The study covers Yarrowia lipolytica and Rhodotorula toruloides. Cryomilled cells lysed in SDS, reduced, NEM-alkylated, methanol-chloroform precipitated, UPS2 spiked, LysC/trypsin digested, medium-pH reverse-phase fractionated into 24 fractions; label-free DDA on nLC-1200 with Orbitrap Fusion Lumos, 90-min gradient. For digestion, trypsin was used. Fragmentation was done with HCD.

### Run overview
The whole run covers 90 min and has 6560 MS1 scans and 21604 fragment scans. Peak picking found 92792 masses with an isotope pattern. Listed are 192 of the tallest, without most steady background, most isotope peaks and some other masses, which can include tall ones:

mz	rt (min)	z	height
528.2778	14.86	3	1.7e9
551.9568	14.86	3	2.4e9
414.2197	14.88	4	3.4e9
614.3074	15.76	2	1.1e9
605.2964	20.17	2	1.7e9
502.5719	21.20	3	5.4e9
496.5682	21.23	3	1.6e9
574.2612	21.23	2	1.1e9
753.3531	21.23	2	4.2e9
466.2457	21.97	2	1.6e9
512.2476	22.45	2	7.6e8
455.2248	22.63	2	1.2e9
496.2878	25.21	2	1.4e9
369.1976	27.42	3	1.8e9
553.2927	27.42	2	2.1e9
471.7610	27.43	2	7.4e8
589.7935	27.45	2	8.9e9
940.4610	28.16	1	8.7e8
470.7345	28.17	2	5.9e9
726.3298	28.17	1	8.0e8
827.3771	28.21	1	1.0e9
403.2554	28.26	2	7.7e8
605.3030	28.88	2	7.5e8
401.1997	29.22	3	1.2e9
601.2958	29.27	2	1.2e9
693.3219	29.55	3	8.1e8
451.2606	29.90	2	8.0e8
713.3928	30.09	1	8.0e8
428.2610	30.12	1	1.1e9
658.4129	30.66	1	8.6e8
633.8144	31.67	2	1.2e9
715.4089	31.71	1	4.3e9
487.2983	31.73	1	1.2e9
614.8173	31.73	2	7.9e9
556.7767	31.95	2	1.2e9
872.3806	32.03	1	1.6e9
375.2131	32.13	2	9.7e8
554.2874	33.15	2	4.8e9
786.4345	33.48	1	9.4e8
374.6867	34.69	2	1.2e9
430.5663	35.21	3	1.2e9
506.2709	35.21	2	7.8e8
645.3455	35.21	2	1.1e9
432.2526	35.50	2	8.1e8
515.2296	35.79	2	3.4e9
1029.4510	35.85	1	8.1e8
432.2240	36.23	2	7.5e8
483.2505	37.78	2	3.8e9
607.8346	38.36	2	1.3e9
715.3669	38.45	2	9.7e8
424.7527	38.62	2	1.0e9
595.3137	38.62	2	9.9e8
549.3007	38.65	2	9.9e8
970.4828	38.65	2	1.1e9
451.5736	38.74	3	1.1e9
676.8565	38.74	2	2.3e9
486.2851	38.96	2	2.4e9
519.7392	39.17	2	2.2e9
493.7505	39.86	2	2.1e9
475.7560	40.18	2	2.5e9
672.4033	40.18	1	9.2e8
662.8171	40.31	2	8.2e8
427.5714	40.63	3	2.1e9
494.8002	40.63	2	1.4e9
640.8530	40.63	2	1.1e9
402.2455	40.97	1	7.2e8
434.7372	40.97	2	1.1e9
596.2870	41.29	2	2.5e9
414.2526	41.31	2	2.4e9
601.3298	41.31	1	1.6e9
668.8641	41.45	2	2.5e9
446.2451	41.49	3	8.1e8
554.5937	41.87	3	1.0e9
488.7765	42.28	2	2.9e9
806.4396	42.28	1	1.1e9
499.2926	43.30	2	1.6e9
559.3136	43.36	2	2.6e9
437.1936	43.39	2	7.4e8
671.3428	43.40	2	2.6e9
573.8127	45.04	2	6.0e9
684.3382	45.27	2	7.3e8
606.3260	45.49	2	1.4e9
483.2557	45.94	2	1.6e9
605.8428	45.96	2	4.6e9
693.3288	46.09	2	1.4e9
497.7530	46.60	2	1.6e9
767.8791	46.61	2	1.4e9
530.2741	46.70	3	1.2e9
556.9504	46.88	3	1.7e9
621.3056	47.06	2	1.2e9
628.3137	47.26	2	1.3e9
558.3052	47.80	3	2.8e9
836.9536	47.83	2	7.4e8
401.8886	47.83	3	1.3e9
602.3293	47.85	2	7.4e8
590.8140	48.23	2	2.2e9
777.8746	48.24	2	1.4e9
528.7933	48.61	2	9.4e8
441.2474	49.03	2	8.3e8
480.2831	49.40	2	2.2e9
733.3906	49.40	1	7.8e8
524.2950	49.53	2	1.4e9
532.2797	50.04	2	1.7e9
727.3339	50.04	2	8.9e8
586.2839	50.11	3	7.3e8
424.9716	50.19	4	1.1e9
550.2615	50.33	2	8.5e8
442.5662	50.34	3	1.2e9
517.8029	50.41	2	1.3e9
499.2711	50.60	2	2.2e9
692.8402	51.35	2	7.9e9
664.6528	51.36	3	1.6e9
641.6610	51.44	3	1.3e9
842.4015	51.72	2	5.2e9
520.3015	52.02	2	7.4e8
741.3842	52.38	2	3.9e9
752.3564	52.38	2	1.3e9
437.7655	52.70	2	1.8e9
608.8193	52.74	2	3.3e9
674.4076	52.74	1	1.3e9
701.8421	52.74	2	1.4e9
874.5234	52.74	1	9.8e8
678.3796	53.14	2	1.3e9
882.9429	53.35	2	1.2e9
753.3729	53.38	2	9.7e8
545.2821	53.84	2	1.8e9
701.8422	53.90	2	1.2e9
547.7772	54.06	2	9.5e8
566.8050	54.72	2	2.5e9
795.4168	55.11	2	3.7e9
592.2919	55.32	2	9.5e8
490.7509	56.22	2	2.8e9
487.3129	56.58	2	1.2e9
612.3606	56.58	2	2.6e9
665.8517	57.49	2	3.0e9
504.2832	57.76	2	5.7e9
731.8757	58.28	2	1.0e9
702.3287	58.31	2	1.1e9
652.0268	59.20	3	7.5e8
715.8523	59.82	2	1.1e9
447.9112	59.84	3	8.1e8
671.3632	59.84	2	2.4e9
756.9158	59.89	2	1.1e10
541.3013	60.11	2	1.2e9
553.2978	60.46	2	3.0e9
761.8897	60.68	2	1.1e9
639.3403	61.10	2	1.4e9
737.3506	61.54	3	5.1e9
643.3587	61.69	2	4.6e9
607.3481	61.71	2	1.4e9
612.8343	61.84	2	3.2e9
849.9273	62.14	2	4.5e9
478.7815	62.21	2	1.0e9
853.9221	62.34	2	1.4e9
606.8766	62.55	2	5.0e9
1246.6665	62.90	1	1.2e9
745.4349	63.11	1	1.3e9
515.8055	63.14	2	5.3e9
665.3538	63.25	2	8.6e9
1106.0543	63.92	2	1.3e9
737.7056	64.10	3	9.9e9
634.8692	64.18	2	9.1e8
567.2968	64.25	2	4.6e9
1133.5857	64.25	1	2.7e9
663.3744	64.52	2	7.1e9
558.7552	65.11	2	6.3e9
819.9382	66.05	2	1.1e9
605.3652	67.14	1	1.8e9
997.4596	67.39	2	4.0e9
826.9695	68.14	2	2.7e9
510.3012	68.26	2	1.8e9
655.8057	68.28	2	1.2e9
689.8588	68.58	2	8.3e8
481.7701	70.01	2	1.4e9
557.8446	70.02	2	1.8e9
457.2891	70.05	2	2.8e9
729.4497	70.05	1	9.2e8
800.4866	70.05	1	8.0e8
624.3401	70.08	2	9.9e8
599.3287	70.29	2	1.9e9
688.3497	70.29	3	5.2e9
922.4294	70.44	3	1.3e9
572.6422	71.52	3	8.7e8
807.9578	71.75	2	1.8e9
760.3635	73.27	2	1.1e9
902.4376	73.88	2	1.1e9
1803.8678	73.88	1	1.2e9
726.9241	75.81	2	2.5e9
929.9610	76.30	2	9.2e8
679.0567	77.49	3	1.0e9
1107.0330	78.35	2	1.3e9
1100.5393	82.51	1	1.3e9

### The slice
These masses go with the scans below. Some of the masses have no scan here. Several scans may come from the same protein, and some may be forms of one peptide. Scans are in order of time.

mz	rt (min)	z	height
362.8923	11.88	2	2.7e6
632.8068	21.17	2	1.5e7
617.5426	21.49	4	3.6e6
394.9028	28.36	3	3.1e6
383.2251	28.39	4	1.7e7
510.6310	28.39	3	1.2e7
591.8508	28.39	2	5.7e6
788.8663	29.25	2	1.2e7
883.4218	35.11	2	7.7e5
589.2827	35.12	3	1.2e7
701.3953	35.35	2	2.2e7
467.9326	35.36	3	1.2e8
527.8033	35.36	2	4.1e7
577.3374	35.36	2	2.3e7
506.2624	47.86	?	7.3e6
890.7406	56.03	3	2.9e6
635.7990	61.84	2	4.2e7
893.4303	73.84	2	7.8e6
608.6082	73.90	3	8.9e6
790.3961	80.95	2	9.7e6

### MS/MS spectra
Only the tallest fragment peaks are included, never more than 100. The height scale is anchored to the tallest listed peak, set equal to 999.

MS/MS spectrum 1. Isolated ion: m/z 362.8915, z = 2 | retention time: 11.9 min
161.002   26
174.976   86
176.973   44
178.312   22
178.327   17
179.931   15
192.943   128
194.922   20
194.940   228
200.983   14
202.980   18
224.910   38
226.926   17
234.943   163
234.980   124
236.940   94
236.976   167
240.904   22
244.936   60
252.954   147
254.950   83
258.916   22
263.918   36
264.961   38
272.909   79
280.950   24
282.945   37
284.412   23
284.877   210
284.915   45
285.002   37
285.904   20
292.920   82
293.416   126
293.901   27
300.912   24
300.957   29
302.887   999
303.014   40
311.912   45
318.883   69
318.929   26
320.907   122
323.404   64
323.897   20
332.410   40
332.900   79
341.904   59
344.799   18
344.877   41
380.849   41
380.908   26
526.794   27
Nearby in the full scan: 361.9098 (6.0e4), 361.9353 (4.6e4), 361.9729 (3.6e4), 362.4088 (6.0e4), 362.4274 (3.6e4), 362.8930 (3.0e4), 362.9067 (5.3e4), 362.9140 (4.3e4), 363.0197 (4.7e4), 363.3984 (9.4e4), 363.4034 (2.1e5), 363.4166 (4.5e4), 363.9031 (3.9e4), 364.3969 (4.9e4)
Shortlist: no confident match

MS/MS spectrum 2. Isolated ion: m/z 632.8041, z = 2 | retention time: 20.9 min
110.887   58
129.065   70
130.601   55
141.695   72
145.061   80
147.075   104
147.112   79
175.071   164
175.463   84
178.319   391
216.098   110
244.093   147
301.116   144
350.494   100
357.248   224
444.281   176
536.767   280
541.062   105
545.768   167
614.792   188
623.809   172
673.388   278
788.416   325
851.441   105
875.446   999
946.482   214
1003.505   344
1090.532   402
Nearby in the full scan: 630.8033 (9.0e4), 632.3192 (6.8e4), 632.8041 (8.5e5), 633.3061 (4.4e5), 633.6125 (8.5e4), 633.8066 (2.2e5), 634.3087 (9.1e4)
Shortlist:
  SSSGASDGTASPIK (firm, 99%)
Protein: Cell wall surface anchor family protein (FGENESH: predicted gene_12.136, A0A0K3CNQ7)
Fragment ions: 129.065 (GA internal); 145.061 (SG internal); 147.075 (a2); 147.112 (y1); 175.071 (b2); 216.098 (SGA internal); 244.093 (b3-H2O); 301.116 (b4-H2O); 357.248 (y3); 444.281 (y4); 536.767 (y12-H2O 2+); 545.768 (y12 2+); 673.388 (y7); 788.416 (y8); 875.446 (y9); 946.482 (y10); 1003.505 (y11); 1090.532 (y12)

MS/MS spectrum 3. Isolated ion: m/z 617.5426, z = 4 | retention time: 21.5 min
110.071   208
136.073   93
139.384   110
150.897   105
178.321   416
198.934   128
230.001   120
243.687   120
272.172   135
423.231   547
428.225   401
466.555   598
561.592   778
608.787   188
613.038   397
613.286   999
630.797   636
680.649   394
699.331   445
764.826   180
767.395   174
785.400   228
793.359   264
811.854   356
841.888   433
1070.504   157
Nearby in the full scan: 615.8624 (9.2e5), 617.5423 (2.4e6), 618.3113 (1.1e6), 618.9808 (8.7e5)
Shortlist:
  RGVN[Deamidated]GVNSPGMHNEGDAASRPTSR (good, 85%)
  other (speculative, 15%)
Protein: Cell wall surface anchor family protein (FGENESH: predicted gene_12.136, A0A0K3CNQ7)
Fragment ions: 110.071 (immonium H); 423.231 (y8 2+); 428.225 (b4); 466.555 (y13 3+); 561.592 (y16 3+); 613.038 (prec-H2O 4+); 613.286 (prec-NH3 4+); 630.797 (y12 2+); 680.649 (y20 3+); 699.331 (y13 2+); 785.400 (b8); 793.359 (y15 2+); 811.854 (b16 2+); 841.888 (y16 2+); 1070.504 (b11)

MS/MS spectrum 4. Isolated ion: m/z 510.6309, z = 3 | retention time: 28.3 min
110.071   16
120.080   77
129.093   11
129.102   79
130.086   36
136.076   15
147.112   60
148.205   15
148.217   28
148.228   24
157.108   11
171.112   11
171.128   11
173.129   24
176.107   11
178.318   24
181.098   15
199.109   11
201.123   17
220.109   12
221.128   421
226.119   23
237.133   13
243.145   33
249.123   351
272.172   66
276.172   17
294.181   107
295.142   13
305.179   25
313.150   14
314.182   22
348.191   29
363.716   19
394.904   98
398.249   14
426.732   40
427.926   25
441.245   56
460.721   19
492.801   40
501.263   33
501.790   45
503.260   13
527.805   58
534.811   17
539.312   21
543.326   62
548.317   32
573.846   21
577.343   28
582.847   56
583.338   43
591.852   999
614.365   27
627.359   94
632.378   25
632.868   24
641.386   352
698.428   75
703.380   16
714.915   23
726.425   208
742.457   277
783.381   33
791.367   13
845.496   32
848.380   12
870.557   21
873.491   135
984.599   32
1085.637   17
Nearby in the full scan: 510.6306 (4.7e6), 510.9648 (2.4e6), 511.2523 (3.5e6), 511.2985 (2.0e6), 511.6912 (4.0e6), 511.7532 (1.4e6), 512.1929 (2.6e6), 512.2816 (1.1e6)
Shortlist:
  TFVPTNKPTIQRK (firm, 99%)
Protein: FGENESH: predicted gene_15.107 protein (FGENESH: predicted gene_15.107, A0A0K3CR67)
Fragment ions: 120.080 (immonium F); 129.102 (y1-H2O); 130.086 (y1-NH3); 147.112 (y1); 171.112 (PT-CO internal); 181.098 (PT-H2O internal); 199.109 (PT internal); 221.128 (a2); 243.145 (NK internal); 249.123 (b2); 295.142 (PTN-H2O internal); 313.150 (PTN internal); 348.191 (b3); 394.904 (y10 3+); 398.249 (IQR internal); 427.926 (y11 3+); 441.245 (PTNK internal); 492.801 (y8 2+); 534.811 (y9-NH3 2+); 543.326 (y9 2+); 582.847 (y10-H2O 2+); 583.338 (y10-NH3 2+); 591.852 (y10 2+); 632.378 (y11-H2O 2+); 632.868 (y11-NH3 2+); 641.386 (y11 2+); 714.915 (y12 2+); 742.457 (y6); 870.557 (y7); 984.599 (y8); 1085.637 (y9)

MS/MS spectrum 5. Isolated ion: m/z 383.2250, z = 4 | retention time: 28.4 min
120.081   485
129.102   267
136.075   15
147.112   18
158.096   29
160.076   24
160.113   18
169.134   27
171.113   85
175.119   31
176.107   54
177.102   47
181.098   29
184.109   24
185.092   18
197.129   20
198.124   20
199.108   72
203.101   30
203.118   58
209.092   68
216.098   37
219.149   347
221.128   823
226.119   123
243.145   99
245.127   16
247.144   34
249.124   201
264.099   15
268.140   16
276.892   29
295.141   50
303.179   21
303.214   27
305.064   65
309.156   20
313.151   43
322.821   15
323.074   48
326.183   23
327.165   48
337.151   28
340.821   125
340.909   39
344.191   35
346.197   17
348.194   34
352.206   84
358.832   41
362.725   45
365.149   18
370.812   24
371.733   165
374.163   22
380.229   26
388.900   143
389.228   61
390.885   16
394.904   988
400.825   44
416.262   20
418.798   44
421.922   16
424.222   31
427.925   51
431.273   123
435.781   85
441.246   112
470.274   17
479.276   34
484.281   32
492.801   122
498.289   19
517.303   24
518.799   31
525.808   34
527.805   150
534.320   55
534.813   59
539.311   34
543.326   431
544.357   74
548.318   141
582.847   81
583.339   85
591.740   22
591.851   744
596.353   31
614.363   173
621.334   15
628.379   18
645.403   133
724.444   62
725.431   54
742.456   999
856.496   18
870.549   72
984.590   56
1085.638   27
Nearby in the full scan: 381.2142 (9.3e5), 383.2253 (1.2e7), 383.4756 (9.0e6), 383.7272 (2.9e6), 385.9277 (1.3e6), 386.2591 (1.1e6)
Same neutral mass as scan 4, in a different charge state and at about the same time. Shared peaks include scan 4's y7, y8, y8 2+, y9, y9 2+, y10 2+, y10 3+ and y11 3+.
Shortlist:
  TFVPTNKPTIQRK (firm, 99%)
Protein: FGENESH: predicted gene_15.107 protein (FGENESH: predicted gene_15.107, A0A0K3CR67)
Fragment ions: 120.081 (immonium F); 129.102 (y1-H2O); 147.112 (y1); 169.134 (VP-CO internal); 171.113 (PT-CO internal); 181.098 (PT-H2O internal); 197.129 (VP internal); 199.108 (PT internal); 216.098 (TN internal); 219.149 (FV-CO internal); 221.128 (a2); 243.145 (NK internal); 247.144 (FV internal); 249.124 (b2); 295.141 (PTN-H2O internal); 303.214 (y2); 313.151 (PTN internal); 326.183 (TNK-H2O internal); 344.191 (TNK internal); 348.194 (b3); 362.725 (y6-H2O 2+); 371.733 (y6 2+); 394.904 (y10 3+); 427.925 (y11 3+); 431.273 (y3); 435.781 (y7 2+); 441.246 (PTNK internal); 492.801 (y8 2+); 534.320 (y9-H2O 2+); 534.813 (y9-NH3 2+); 543.326 (y9 2+); 544.357 (y4); 582.847 (y10-H2O 2+); 583.339 (y10-NH3 2+); 591.851 (y10 2+); 596.353 (PTIQR internal); 628.379 (y5-NH3); 645.403 (y5); 724.444 (y6-H2O); 725.431 (y6-NH3); 742.456 (y6); 870.549 (y7); 984.590 (y8); 1085.638 (y9)

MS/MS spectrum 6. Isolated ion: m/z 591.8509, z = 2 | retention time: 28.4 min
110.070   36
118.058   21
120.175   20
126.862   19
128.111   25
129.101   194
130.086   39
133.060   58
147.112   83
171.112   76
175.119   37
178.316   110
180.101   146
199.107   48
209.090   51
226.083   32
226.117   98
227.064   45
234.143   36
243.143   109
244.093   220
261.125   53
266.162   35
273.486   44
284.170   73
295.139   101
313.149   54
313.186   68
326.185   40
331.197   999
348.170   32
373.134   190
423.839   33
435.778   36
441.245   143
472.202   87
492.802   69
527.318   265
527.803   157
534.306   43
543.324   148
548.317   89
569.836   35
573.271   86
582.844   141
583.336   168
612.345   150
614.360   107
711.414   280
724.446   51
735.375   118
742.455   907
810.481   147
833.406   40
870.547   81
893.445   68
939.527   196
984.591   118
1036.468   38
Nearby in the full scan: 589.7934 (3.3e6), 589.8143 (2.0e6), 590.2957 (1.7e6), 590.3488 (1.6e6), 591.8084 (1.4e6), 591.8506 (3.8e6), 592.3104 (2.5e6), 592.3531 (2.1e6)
Relative to scan 4, the neutral mass is about 347.18 Da lighter. The two peak together, so the shorter may have broken off the longer in the ion source. The peaks in common include scan 4's y1, y6, y7, y8, y8 2+ and y9 2+.
Shortlist:
  PTNKPTIQRK (firm, 99%)
Protein: FGENESH: predicted gene_15.107 protein (FGENESH: predicted gene_15.107, A0A0K3CR67)
Fragment ions: 129.101 (y1-H2O); 130.086 (y1-NH3); 147.112 (y1); 171.112 (a2); 199.107 (b2); 295.139 (b3-H2O); 313.149 (b3); 435.778 (y7 2+); 441.245 (b4); 492.802 (y8 2+); 543.324 (y9 2+); 582.844 (prec-H2O 2+); 583.336 (prec-NH3 2+); 724.446 (y6-H2O); 742.455 (y6); 870.547 (y7); 984.591 (y8)

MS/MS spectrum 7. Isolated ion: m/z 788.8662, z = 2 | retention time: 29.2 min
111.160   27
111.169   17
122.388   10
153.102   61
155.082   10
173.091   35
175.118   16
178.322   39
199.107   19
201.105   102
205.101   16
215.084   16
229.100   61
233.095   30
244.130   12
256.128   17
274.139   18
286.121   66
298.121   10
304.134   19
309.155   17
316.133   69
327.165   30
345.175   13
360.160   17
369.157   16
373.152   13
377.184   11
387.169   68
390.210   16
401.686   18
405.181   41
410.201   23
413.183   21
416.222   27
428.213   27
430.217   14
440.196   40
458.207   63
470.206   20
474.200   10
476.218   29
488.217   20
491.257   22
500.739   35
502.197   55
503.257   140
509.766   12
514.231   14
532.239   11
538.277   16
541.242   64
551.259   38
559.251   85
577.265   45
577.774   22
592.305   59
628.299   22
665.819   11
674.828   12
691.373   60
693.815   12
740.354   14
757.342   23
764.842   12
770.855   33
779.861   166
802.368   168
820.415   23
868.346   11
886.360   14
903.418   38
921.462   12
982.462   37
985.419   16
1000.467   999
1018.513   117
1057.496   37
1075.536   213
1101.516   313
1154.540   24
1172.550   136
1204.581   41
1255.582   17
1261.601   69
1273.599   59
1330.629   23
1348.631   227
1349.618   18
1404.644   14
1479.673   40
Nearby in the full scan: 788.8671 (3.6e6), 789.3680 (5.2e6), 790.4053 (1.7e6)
Shortlist:
  ATMTATPTPSDSPSGR (firm, 99%)
Protein: Cell wall surface anchor family protein (FGENESH: predicted gene_12.136, A0A0K3CNQ7)
Fragment ions: 155.082 (b2-H2O); 173.091 (b2); 175.118 (y1); 199.107 (TP internal); 205.101 (TM-CO internal); 215.084 (TM-H2O internal); 233.095 (TM internal); 256.128 (TAT-H2O internal); 274.139 (TAT internal); 286.121 (b3-H2O); 304.134 (b3); 377.184 (a4); 387.169 (b4-H2O); 401.686 (y8 2+); 405.181 (b4); 416.222 (y4); 458.207 (b5-H2O); 476.218 (b5); 500.739 (y10 2+); 503.257 (y5); 551.259 (y11 2+); 559.251 (b6-H2O); 577.265 (b6); 577.774 (y12-H2O 2+); 628.299 (y13-H2O 2+); 693.815 (y14-H2O 2+); 757.342 (b8-H2O); 779.861 (prec-H2O 2+); 802.368 (y8); 903.418 (y9); 982.462 (y10-H2O); 1000.467 (y10); 1101.516 (y11); 1154.540 (y12-H2O); 1172.550 (y12); 1255.582 (y13-H2O); 1273.599 (y13); 1404.644 (y14)

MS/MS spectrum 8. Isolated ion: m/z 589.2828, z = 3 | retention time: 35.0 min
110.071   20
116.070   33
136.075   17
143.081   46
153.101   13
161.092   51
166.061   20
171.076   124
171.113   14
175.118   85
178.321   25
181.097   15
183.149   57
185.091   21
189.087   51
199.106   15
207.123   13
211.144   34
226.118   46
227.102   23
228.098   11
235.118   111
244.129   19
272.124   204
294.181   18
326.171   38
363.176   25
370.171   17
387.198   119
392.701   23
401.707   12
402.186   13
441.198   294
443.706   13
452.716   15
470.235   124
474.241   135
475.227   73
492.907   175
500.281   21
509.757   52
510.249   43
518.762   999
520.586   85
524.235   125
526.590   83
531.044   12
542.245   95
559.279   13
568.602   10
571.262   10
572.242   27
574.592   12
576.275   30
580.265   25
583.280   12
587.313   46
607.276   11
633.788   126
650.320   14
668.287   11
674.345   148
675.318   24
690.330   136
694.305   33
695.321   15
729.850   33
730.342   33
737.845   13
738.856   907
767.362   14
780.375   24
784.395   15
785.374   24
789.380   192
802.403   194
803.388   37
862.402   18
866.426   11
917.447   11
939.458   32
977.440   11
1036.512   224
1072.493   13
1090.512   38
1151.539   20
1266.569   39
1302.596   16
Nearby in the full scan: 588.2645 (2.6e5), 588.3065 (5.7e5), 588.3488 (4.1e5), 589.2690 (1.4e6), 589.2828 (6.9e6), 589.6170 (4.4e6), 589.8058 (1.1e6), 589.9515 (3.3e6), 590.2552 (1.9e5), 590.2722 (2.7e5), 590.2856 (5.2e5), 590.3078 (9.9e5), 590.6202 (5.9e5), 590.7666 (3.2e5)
Shortlist:
  STTPLDDPHQSSIPDR (firm, 99%)
Protein: Cell wall surface anchor family protein (FGENESH: predicted gene_12.136, A0A0K3CNQ7)
Fragment ions: 110.071 (immonium H); 161.092 (a2); 171.076 (b2-H2O); 171.113 (TP-CO internal); 175.118 (y1); 181.097 (TP-H2O internal); 183.149 (PL-CO internal); 189.087 (b2); 199.106 (TP internal); 207.123 (PH-CO internal); 211.144 (PL internal); 235.118 (PH internal); 272.124 (b3-H2O); 326.171 (PLD internal); 363.176 (PHQ internal); 370.171 (y3-NH3); 387.198 (y3); 392.701 (y7-H2O 2+); 401.707 (y7 2+); 441.198 (PLDD internal); 470.235 (y8 2+); 492.907 (y13 3+); 509.757 (y9-H2O 2+); 510.249 (y9-NH3 2+); 518.762 (y9 2+); 526.590 (y14 3+); 576.275 (y10 2+); 583.280 (prec-H2O 3+); 587.313 (y5); 633.788 (b12 2+); 650.320 (PHQSSI internal); 674.345 (y6); 690.330 (b13 2+); 729.850 (b14-H2O 2+); 730.342 (b14-NH3 2+); 738.856 (b14 2+); 780.375 (y14-H2O 2+); 784.395 (y7-H2O); 785.374 (y7-NH3); 789.380 (y14 2+); 802.403 (y7); 939.458 (y8); 1036.512 (y9); 1151.539 (y10)

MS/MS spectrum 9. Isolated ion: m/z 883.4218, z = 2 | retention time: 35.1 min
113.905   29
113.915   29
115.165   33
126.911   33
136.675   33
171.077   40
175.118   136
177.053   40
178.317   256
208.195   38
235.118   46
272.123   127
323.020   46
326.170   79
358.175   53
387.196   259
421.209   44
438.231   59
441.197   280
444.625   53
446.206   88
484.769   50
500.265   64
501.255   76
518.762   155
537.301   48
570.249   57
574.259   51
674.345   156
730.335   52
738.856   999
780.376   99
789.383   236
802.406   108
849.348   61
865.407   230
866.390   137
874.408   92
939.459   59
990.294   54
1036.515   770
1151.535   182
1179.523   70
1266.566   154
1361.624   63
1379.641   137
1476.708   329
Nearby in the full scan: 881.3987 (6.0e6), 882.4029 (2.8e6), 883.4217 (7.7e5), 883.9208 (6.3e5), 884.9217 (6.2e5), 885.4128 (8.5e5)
The same neutral mass as scan 8, at another charge and at about the same time. Recurring here: scan 8's y3, y6, y7, y8, y9, y9 2+, y10 and y14 2+.
Shortlist:
  STTPLDDPHQSSIPDR (firm, 99%)
Protein: Cell wall surface anchor family protein (FGENESH: predicted gene_12.136, A0A0K3CNQ7)
Fragment ions: 171.077 (b2-H2O); 175.118 (y1); 235.118 (PH internal); 272.123 (b3-H2O); 326.170 (PLD internal); 387.196 (y3); 441.197 (PLDD internal); 500.265 (b5); 518.762 (y9 2+); 674.345 (y6); 730.335 (b7); 738.856 (b14 2+); 780.376 (y14-H2O 2+); 789.383 (y14 2+); 802.406 (y7); 874.408 (prec-H2O 2+); 939.459 (y8); 1036.515 (y9); 1151.535 (y10); 1179.523 (b11); 1266.566 (b12); 1361.624 (b13-H2O); 1379.641 (b13); 1476.708 (b14)

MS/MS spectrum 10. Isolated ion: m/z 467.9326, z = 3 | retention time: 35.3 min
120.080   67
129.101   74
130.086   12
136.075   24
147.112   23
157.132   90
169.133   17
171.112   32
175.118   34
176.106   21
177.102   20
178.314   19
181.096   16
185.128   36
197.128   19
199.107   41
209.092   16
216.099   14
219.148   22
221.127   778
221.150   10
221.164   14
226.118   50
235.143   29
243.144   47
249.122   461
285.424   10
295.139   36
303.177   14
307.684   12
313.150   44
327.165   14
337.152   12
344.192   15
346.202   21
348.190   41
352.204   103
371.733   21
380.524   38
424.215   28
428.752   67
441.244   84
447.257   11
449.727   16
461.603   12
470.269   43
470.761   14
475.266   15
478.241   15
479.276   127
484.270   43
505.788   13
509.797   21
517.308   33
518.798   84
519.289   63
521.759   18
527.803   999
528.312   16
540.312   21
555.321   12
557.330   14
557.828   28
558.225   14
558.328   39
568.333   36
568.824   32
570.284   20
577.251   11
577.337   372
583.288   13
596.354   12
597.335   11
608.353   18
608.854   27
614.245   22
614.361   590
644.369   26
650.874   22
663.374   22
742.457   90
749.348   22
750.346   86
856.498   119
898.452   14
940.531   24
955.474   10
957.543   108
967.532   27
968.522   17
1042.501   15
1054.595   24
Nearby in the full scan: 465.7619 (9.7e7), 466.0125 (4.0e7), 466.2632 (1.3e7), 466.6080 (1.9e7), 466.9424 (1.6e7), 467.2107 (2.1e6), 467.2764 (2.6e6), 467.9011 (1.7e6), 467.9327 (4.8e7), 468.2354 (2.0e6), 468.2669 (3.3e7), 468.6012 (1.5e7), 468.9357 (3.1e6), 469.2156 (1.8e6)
Relative to scan 4, this peptide measures about 128.09 Da lighter. Shared peaks include scan 4's b2 and b3. Moved by the same mass, divided by the ion's charge: that scan's y6 to 614.361 (y5 here), y7 to 742.457 (y6 here), y8 to 856.498 (y7 here), y8 2+ to 428.752 (y7 2+ here), y9 to 957.543 (y8 here).
Shortlist:
  TFVPTNKPTIQR (firm, 99%)
Protein: FGENESH: predicted gene_15.107 protein (FGENESH: predicted gene_15.107, A0A0K3CR67)
Fragment ions: 120.080 (immonium F); 169.133 (VP-CO internal); 171.112 (PT-CO internal); 175.118 (y1); 181.096 (PT-H2O internal); 197.128 (VP internal); 199.107 (PT internal); 216.099 (TN internal); 221.127 (a2); 243.144 (NK internal); 249.122 (b2); 295.139 (PTN-H2O internal); 303.177 (y2); 307.684 (y5 2+); 313.150 (PTN internal); 344.192 (TNK internal); 348.190 (b3); 352.204 (y9 3+); 371.733 (y6 2+); 428.752 (y7 2+); 441.244 (PTNK internal); 470.269 (y8-H2O 2+); 470.761 (y8-NH3 2+); 479.276 (y8 2+); 517.308 (y4); 518.798 (y9-H2O 2+); 519.289 (y9-NH3 2+); 527.803 (y9 2+); 568.333 (y10-H2O 2+); 568.824 (y10-NH3 2+); 577.337 (y10 2+); 596.354 (y5-H2O); 597.335 (y5-NH3); 614.361 (y5); 650.874 (y11 2+); 742.457 (y6); 856.498 (y7); 940.531 (y8-NH3); 957.543 (y8); 968.522 (b9-H2O); 1054.595 (y9)

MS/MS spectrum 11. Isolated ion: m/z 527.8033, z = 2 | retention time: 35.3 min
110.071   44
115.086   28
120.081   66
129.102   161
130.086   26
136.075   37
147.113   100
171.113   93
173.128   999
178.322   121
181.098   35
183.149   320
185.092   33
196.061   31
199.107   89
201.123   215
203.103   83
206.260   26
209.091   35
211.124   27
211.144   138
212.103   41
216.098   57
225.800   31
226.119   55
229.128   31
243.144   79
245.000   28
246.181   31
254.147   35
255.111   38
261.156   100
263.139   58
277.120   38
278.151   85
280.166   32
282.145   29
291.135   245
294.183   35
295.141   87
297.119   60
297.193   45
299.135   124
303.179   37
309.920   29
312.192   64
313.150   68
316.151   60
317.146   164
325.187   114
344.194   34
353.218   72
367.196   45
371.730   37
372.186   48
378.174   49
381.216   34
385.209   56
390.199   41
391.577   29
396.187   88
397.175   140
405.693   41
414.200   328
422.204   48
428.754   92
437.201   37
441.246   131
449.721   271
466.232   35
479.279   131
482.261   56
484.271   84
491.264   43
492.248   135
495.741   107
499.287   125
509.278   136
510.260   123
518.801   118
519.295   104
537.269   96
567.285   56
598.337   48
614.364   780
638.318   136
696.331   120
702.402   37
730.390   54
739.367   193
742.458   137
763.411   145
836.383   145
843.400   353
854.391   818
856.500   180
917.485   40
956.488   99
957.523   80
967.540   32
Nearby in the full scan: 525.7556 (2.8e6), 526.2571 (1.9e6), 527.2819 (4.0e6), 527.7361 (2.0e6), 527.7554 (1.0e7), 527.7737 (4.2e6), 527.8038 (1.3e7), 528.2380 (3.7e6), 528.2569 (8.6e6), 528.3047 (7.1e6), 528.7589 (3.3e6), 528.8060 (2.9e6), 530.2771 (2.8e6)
Relative to scan 6, this peptide measures about 128.10 Da lighter. Recurring here: that scan's b2, b3 and b4. Shifted by that mass, divided by the ion's charge: scan 6's y6 to 614.364 (y5 here), y7 to 742.458 (y6 here), y7 2+ to 371.730 (y6 2+ here), y8 to 856.500 (y7 here), y8 2+ to 428.754 (y7 2+ here).
Shortlist:
  PTNKPTIQR (good, 95%)
Protein: FGENESH: predicted gene_15.107 protein (FGENESH: predicted gene_15.107, A0A0K3CR67)
Fragment ions: 171.113 (a2); 181.098 (b2-H2O); 199.107 (b2); 295.141 (b3-H2O); 303.179 (y2); 313.150 (b3); 371.730 (y6 2+); 428.754 (y7 2+); 441.246 (b4); 479.279 (y8 2+); 518.801 (prec-H2O 2+); 519.295 (prec-NH3 2+); 614.364 (y5); 742.458 (y6); 856.500 (y7)

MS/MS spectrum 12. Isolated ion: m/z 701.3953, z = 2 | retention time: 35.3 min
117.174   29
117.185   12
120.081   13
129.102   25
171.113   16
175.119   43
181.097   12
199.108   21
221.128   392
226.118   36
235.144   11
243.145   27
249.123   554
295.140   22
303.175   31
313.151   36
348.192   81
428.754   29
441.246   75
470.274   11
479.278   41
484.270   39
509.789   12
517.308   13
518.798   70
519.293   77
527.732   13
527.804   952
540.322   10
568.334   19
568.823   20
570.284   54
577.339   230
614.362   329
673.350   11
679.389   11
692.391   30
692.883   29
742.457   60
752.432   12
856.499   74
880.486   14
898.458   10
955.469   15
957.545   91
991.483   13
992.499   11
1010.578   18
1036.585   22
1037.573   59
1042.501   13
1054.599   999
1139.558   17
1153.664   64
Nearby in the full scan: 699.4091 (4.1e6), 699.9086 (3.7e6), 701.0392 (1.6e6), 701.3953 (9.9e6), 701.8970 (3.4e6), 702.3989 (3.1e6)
The same neutral mass as scan 10, at another charge and at about the same time. Shared peaks include that scan's y6, y7, y7 2+, y8, y8 2+, y9, y9 2+ and y10 2+.
Shortlist:
  TFVPTNKPTIQR (firm, 99%)
Protein: FGENESH: predicted gene_15.107 protein (FGENESH: predicted gene_15.107, A0A0K3CR67)
Fragment ions: 120.081 (immonium F); 171.113 (PT-CO internal); 175.119 (y1); 181.097 (PT-H2O internal); 199.108 (PT internal); 221.128 (a2); 243.145 (NK internal); 249.123 (b2); 295.140 (PTN-H2O internal); 303.175 (y2); 313.151 (PTN internal); 348.192 (b3); 428.754 (y7 2+); 441.246 (PTNK internal); 470.274 (y8-H2O 2+); 479.278 (y8 2+); 517.308 (y4); 518.798 (y9-H2O 2+); 519.293 (y9-NH3 2+); 527.804 (y9 2+); 568.334 (y10-H2O 2+); 568.823 (y10-NH3 2+); 577.339 (y10 2+); 614.362 (y5); 692.391 (prec-H2O 2+); 692.883 (prec-NH3 2+); 742.457 (y6); 856.499 (y7); 957.545 (y8); 1036.585 (y9-H2O); 1037.573 (y9-NH3); 1054.599 (y9); 1153.664 (y10)

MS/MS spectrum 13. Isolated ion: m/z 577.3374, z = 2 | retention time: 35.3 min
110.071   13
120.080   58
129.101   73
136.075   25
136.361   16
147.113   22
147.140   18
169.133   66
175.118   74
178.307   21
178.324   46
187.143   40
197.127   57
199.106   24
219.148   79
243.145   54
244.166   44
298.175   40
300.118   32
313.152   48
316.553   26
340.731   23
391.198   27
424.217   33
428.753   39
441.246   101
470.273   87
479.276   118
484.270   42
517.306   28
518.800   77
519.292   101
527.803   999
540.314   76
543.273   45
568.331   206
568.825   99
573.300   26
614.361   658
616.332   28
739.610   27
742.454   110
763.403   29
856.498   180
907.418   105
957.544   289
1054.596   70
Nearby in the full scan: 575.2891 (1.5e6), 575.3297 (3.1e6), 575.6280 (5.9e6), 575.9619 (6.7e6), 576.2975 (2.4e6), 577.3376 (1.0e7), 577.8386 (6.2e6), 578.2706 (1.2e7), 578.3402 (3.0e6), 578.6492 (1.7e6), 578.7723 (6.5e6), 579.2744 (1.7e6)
Compared with scan 11, the neutral mass is about 99.07 Da heavier. The two peak together, so the shorter may have broken off the longer in the ion source. The peaks in common include scan 11's y5, y6, y7, y7 2+ and y8 2+. Shifted by that mass: that scan's b2 to 298.175 (b3 here), b4 to 540.314 (b5 here).
Shortlist:
  VPTNKPTIQR (firm, 99%)
Protein: FGENESH: predicted gene_15.107 protein (FGENESH: predicted gene_15.107, A0A0K3CR67)
Fragment ions: 169.133 (a2); 175.118 (y1); 197.127 (b2); 199.106 (PT internal); 243.145 (NK internal); 298.175 (b3); 313.152 (PTN internal); 428.753 (y7 2+); 441.246 (PTNK internal); 470.273 (y8-H2O 2+); 479.276 (y8 2+); 517.306 (y4); 518.800 (y9-H2O 2+); 519.292 (y9-NH3 2+); 527.803 (y9 2+); 540.314 (b5); 568.331 (prec-H2O 2+); 568.825 (prec-NH3 2+); 614.361 (y5); 742.454 (y6); 856.498 (y7); 957.544 (y8); 1054.596 (y9)

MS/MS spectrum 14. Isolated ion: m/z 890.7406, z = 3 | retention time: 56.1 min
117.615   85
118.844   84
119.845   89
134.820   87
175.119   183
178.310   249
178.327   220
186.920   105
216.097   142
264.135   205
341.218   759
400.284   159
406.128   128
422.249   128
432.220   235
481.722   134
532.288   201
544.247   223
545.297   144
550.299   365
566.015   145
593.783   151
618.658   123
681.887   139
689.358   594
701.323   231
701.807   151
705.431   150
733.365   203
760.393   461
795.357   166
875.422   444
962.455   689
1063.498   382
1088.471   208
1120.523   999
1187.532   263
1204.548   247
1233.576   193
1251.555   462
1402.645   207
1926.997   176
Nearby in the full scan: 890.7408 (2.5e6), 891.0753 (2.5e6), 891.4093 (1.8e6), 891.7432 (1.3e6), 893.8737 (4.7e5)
Shortlist:
  QYLIDHGYDVSQMGTSDAGSIQER (good, 90%)
Protein: FGENESH: predicted gene_10.144 protein (FGENESH: predicted gene_10.144, A0A0K3CQI0)
Fragment ions: 175.119 (y1); 216.097 (SQ internal); 264.135 (a2); 432.220 (y3); 481.722 (y9 2+); 544.247 (b9-H2O 2+); 545.297 (y4); 593.783 (b10-H2O 2+); 689.358 (y6); 701.323 (b12-H2O 2+); 701.807 (b12-NH3 2+); 760.393 (y7); 795.357 (b14-H2O 2+); 875.422 (y8); 962.455 (y9); 1063.498 (y10); 1088.471 (b9-NH3); 1120.523 (y11); 1187.532 (b10-NH3); 1204.548 (b10); 1251.555 (y12); 1402.645 (b12-NH3)

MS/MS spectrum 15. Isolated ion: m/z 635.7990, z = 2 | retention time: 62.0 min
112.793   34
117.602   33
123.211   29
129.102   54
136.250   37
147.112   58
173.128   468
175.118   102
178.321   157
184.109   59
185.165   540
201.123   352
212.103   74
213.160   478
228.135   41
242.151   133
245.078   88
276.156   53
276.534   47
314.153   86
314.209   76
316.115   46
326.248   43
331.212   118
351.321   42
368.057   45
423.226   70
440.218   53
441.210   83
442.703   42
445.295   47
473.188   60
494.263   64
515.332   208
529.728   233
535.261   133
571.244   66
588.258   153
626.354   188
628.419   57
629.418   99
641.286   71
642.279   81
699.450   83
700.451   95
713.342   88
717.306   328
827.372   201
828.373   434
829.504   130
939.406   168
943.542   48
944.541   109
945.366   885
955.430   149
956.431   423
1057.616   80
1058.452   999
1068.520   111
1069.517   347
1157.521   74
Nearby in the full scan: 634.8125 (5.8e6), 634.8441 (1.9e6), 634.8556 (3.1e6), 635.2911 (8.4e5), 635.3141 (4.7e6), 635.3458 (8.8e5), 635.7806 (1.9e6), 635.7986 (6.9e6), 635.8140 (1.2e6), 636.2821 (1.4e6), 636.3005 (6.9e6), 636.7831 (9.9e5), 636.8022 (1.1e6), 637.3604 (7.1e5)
Shortlist:
  LVIC[Nethylmaleimide]EAC[Nethylmaleimide]NR (firm, 99%)
Protein: FGENESH: predicted gene_15.107 protein (FGENESH: predicted gene_15.107, A0A0K3CR67)
Fragment ions: 175.118 (y1); 185.165 (a2); 213.160 (b2); 326.248 (b3); 473.188 (y6 2+); 529.728 (y7 2+); 571.244 (y4-NH3); 588.258 (y4); 717.306 (y5); 945.366 (y6); 1058.452 (y7); 1157.521 (y8)

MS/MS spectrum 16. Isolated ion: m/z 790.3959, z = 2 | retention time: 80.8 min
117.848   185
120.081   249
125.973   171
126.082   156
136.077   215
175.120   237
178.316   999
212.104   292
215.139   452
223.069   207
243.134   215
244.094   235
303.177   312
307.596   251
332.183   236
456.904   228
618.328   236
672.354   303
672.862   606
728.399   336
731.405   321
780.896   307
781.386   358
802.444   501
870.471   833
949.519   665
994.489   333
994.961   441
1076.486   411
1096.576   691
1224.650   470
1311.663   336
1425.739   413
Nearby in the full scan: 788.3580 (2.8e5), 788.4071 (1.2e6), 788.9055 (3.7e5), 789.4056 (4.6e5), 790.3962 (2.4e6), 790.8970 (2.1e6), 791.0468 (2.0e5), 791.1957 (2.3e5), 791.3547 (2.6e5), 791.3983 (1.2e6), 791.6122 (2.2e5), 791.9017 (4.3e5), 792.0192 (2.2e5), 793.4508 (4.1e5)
Shortlist:
  GPGGSGAFFALVTDAGR (firm, 99%)
Protein: RHTO0S01e03752g1_1 (RHTO0S_01e03752g, A0A061AER3)
Fragment ions: 120.081 (immonium F); 175.120 (y1); 212.104 (b3); 244.094 (DAG internal); 303.177 (y3); 618.328 (y6); 731.405 (y7); 781.386 (prec-H2O 2+); 802.444 (y8); 949.519 (y9); 1096.576 (y10); 1224.650 (y12); 1311.663 (y13); 1425.739 (y15)

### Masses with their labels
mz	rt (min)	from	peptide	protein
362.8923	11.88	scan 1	unknown	-
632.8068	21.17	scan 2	SSSGASDGTASPIK	Cell wall surface anchor family protein (A0A0K3CNQ7)
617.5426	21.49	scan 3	RGVN[Deamidated]GVNSPGMHNEGDAASRPTSR	Cell wall surface anchor family protein (A0A0K3CNQ7)
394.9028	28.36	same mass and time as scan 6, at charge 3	PTNKPTIQRK	FGENESH: predicted gene_15.107 protein (A0A0K3CR67)
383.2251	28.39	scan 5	TFVPTNKPTIQRK	FGENESH: predicted gene_15.107 protein (A0A0K3CR67)
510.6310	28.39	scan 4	TFVPTNKPTIQRK	FGENESH: predicted gene_15.107 protein (A0A0K3CR67)
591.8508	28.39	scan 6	PTNKPTIQRK	FGENESH: predicted gene_15.107 protein (A0A0K3CR67)
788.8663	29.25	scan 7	ATMTATPTPSDSPSGR	Cell wall surface anchor family protein (A0A0K3CNQ7)
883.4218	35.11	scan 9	STTPLDDPHQSSIPDR	Cell wall surface anchor family protein (A0A0K3CNQ7)
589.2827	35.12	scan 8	STTPLDDPHQSSIPDR	Cell wall surface anchor family protein (A0A0K3CNQ7)
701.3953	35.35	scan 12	TFVPTNKPTIQR	FGENESH: predicted gene_15.107 protein (A0A0K3CR67)
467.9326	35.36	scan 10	TFVPTNKPTIQR	FGENESH: predicted gene_15.107 protein (A0A0K3CR67)
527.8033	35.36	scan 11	PTNKPTIQR	FGENESH: predicted gene_15.107 protein (A0A0K3CR67)
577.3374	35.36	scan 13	VPTNKPTIQR	FGENESH: predicted gene_15.107 protein (A0A0K3CR67)
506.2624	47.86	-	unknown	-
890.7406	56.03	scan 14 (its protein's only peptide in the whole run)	QYLIDHGYDVSQMGTSDAGSIQER	FGENESH: predicted gene_10.144 protein (A0A0K3CQI0) (rests on one peptide)
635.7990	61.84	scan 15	LVIC[Nethylmaleimide]EAC[Nethylmaleimide]NR	FGENESH: predicted gene_15.107 protein (A0A0K3CR67)
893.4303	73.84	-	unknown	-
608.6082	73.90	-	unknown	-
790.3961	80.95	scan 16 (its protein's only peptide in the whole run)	GPGGSGAFFALVTDAGR	RHTO0S01e03752g1_1 (A0A061AER3) (rests on one peptide)

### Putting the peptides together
- Scans 2, 3, 7, 8 and 9: 4 peptides of Cell wall surface anchor family protein (FGENESH: predicted gene_12.136, A0A0K3CNQ7). These scans cover residues 441-456, 1003-1026, 1321-1336 and 1361-1374 of its 1423 residues.
- Scans 4, 5, 6, 10, 11, 12, 13 and 15: 6 peptides of FGENESH: predicted gene_15.107 protein (FGENESH: predicted gene_15.107, A0A0K3CR67). These scans cover residues 239-251 and 279-287 of its 1346 residues.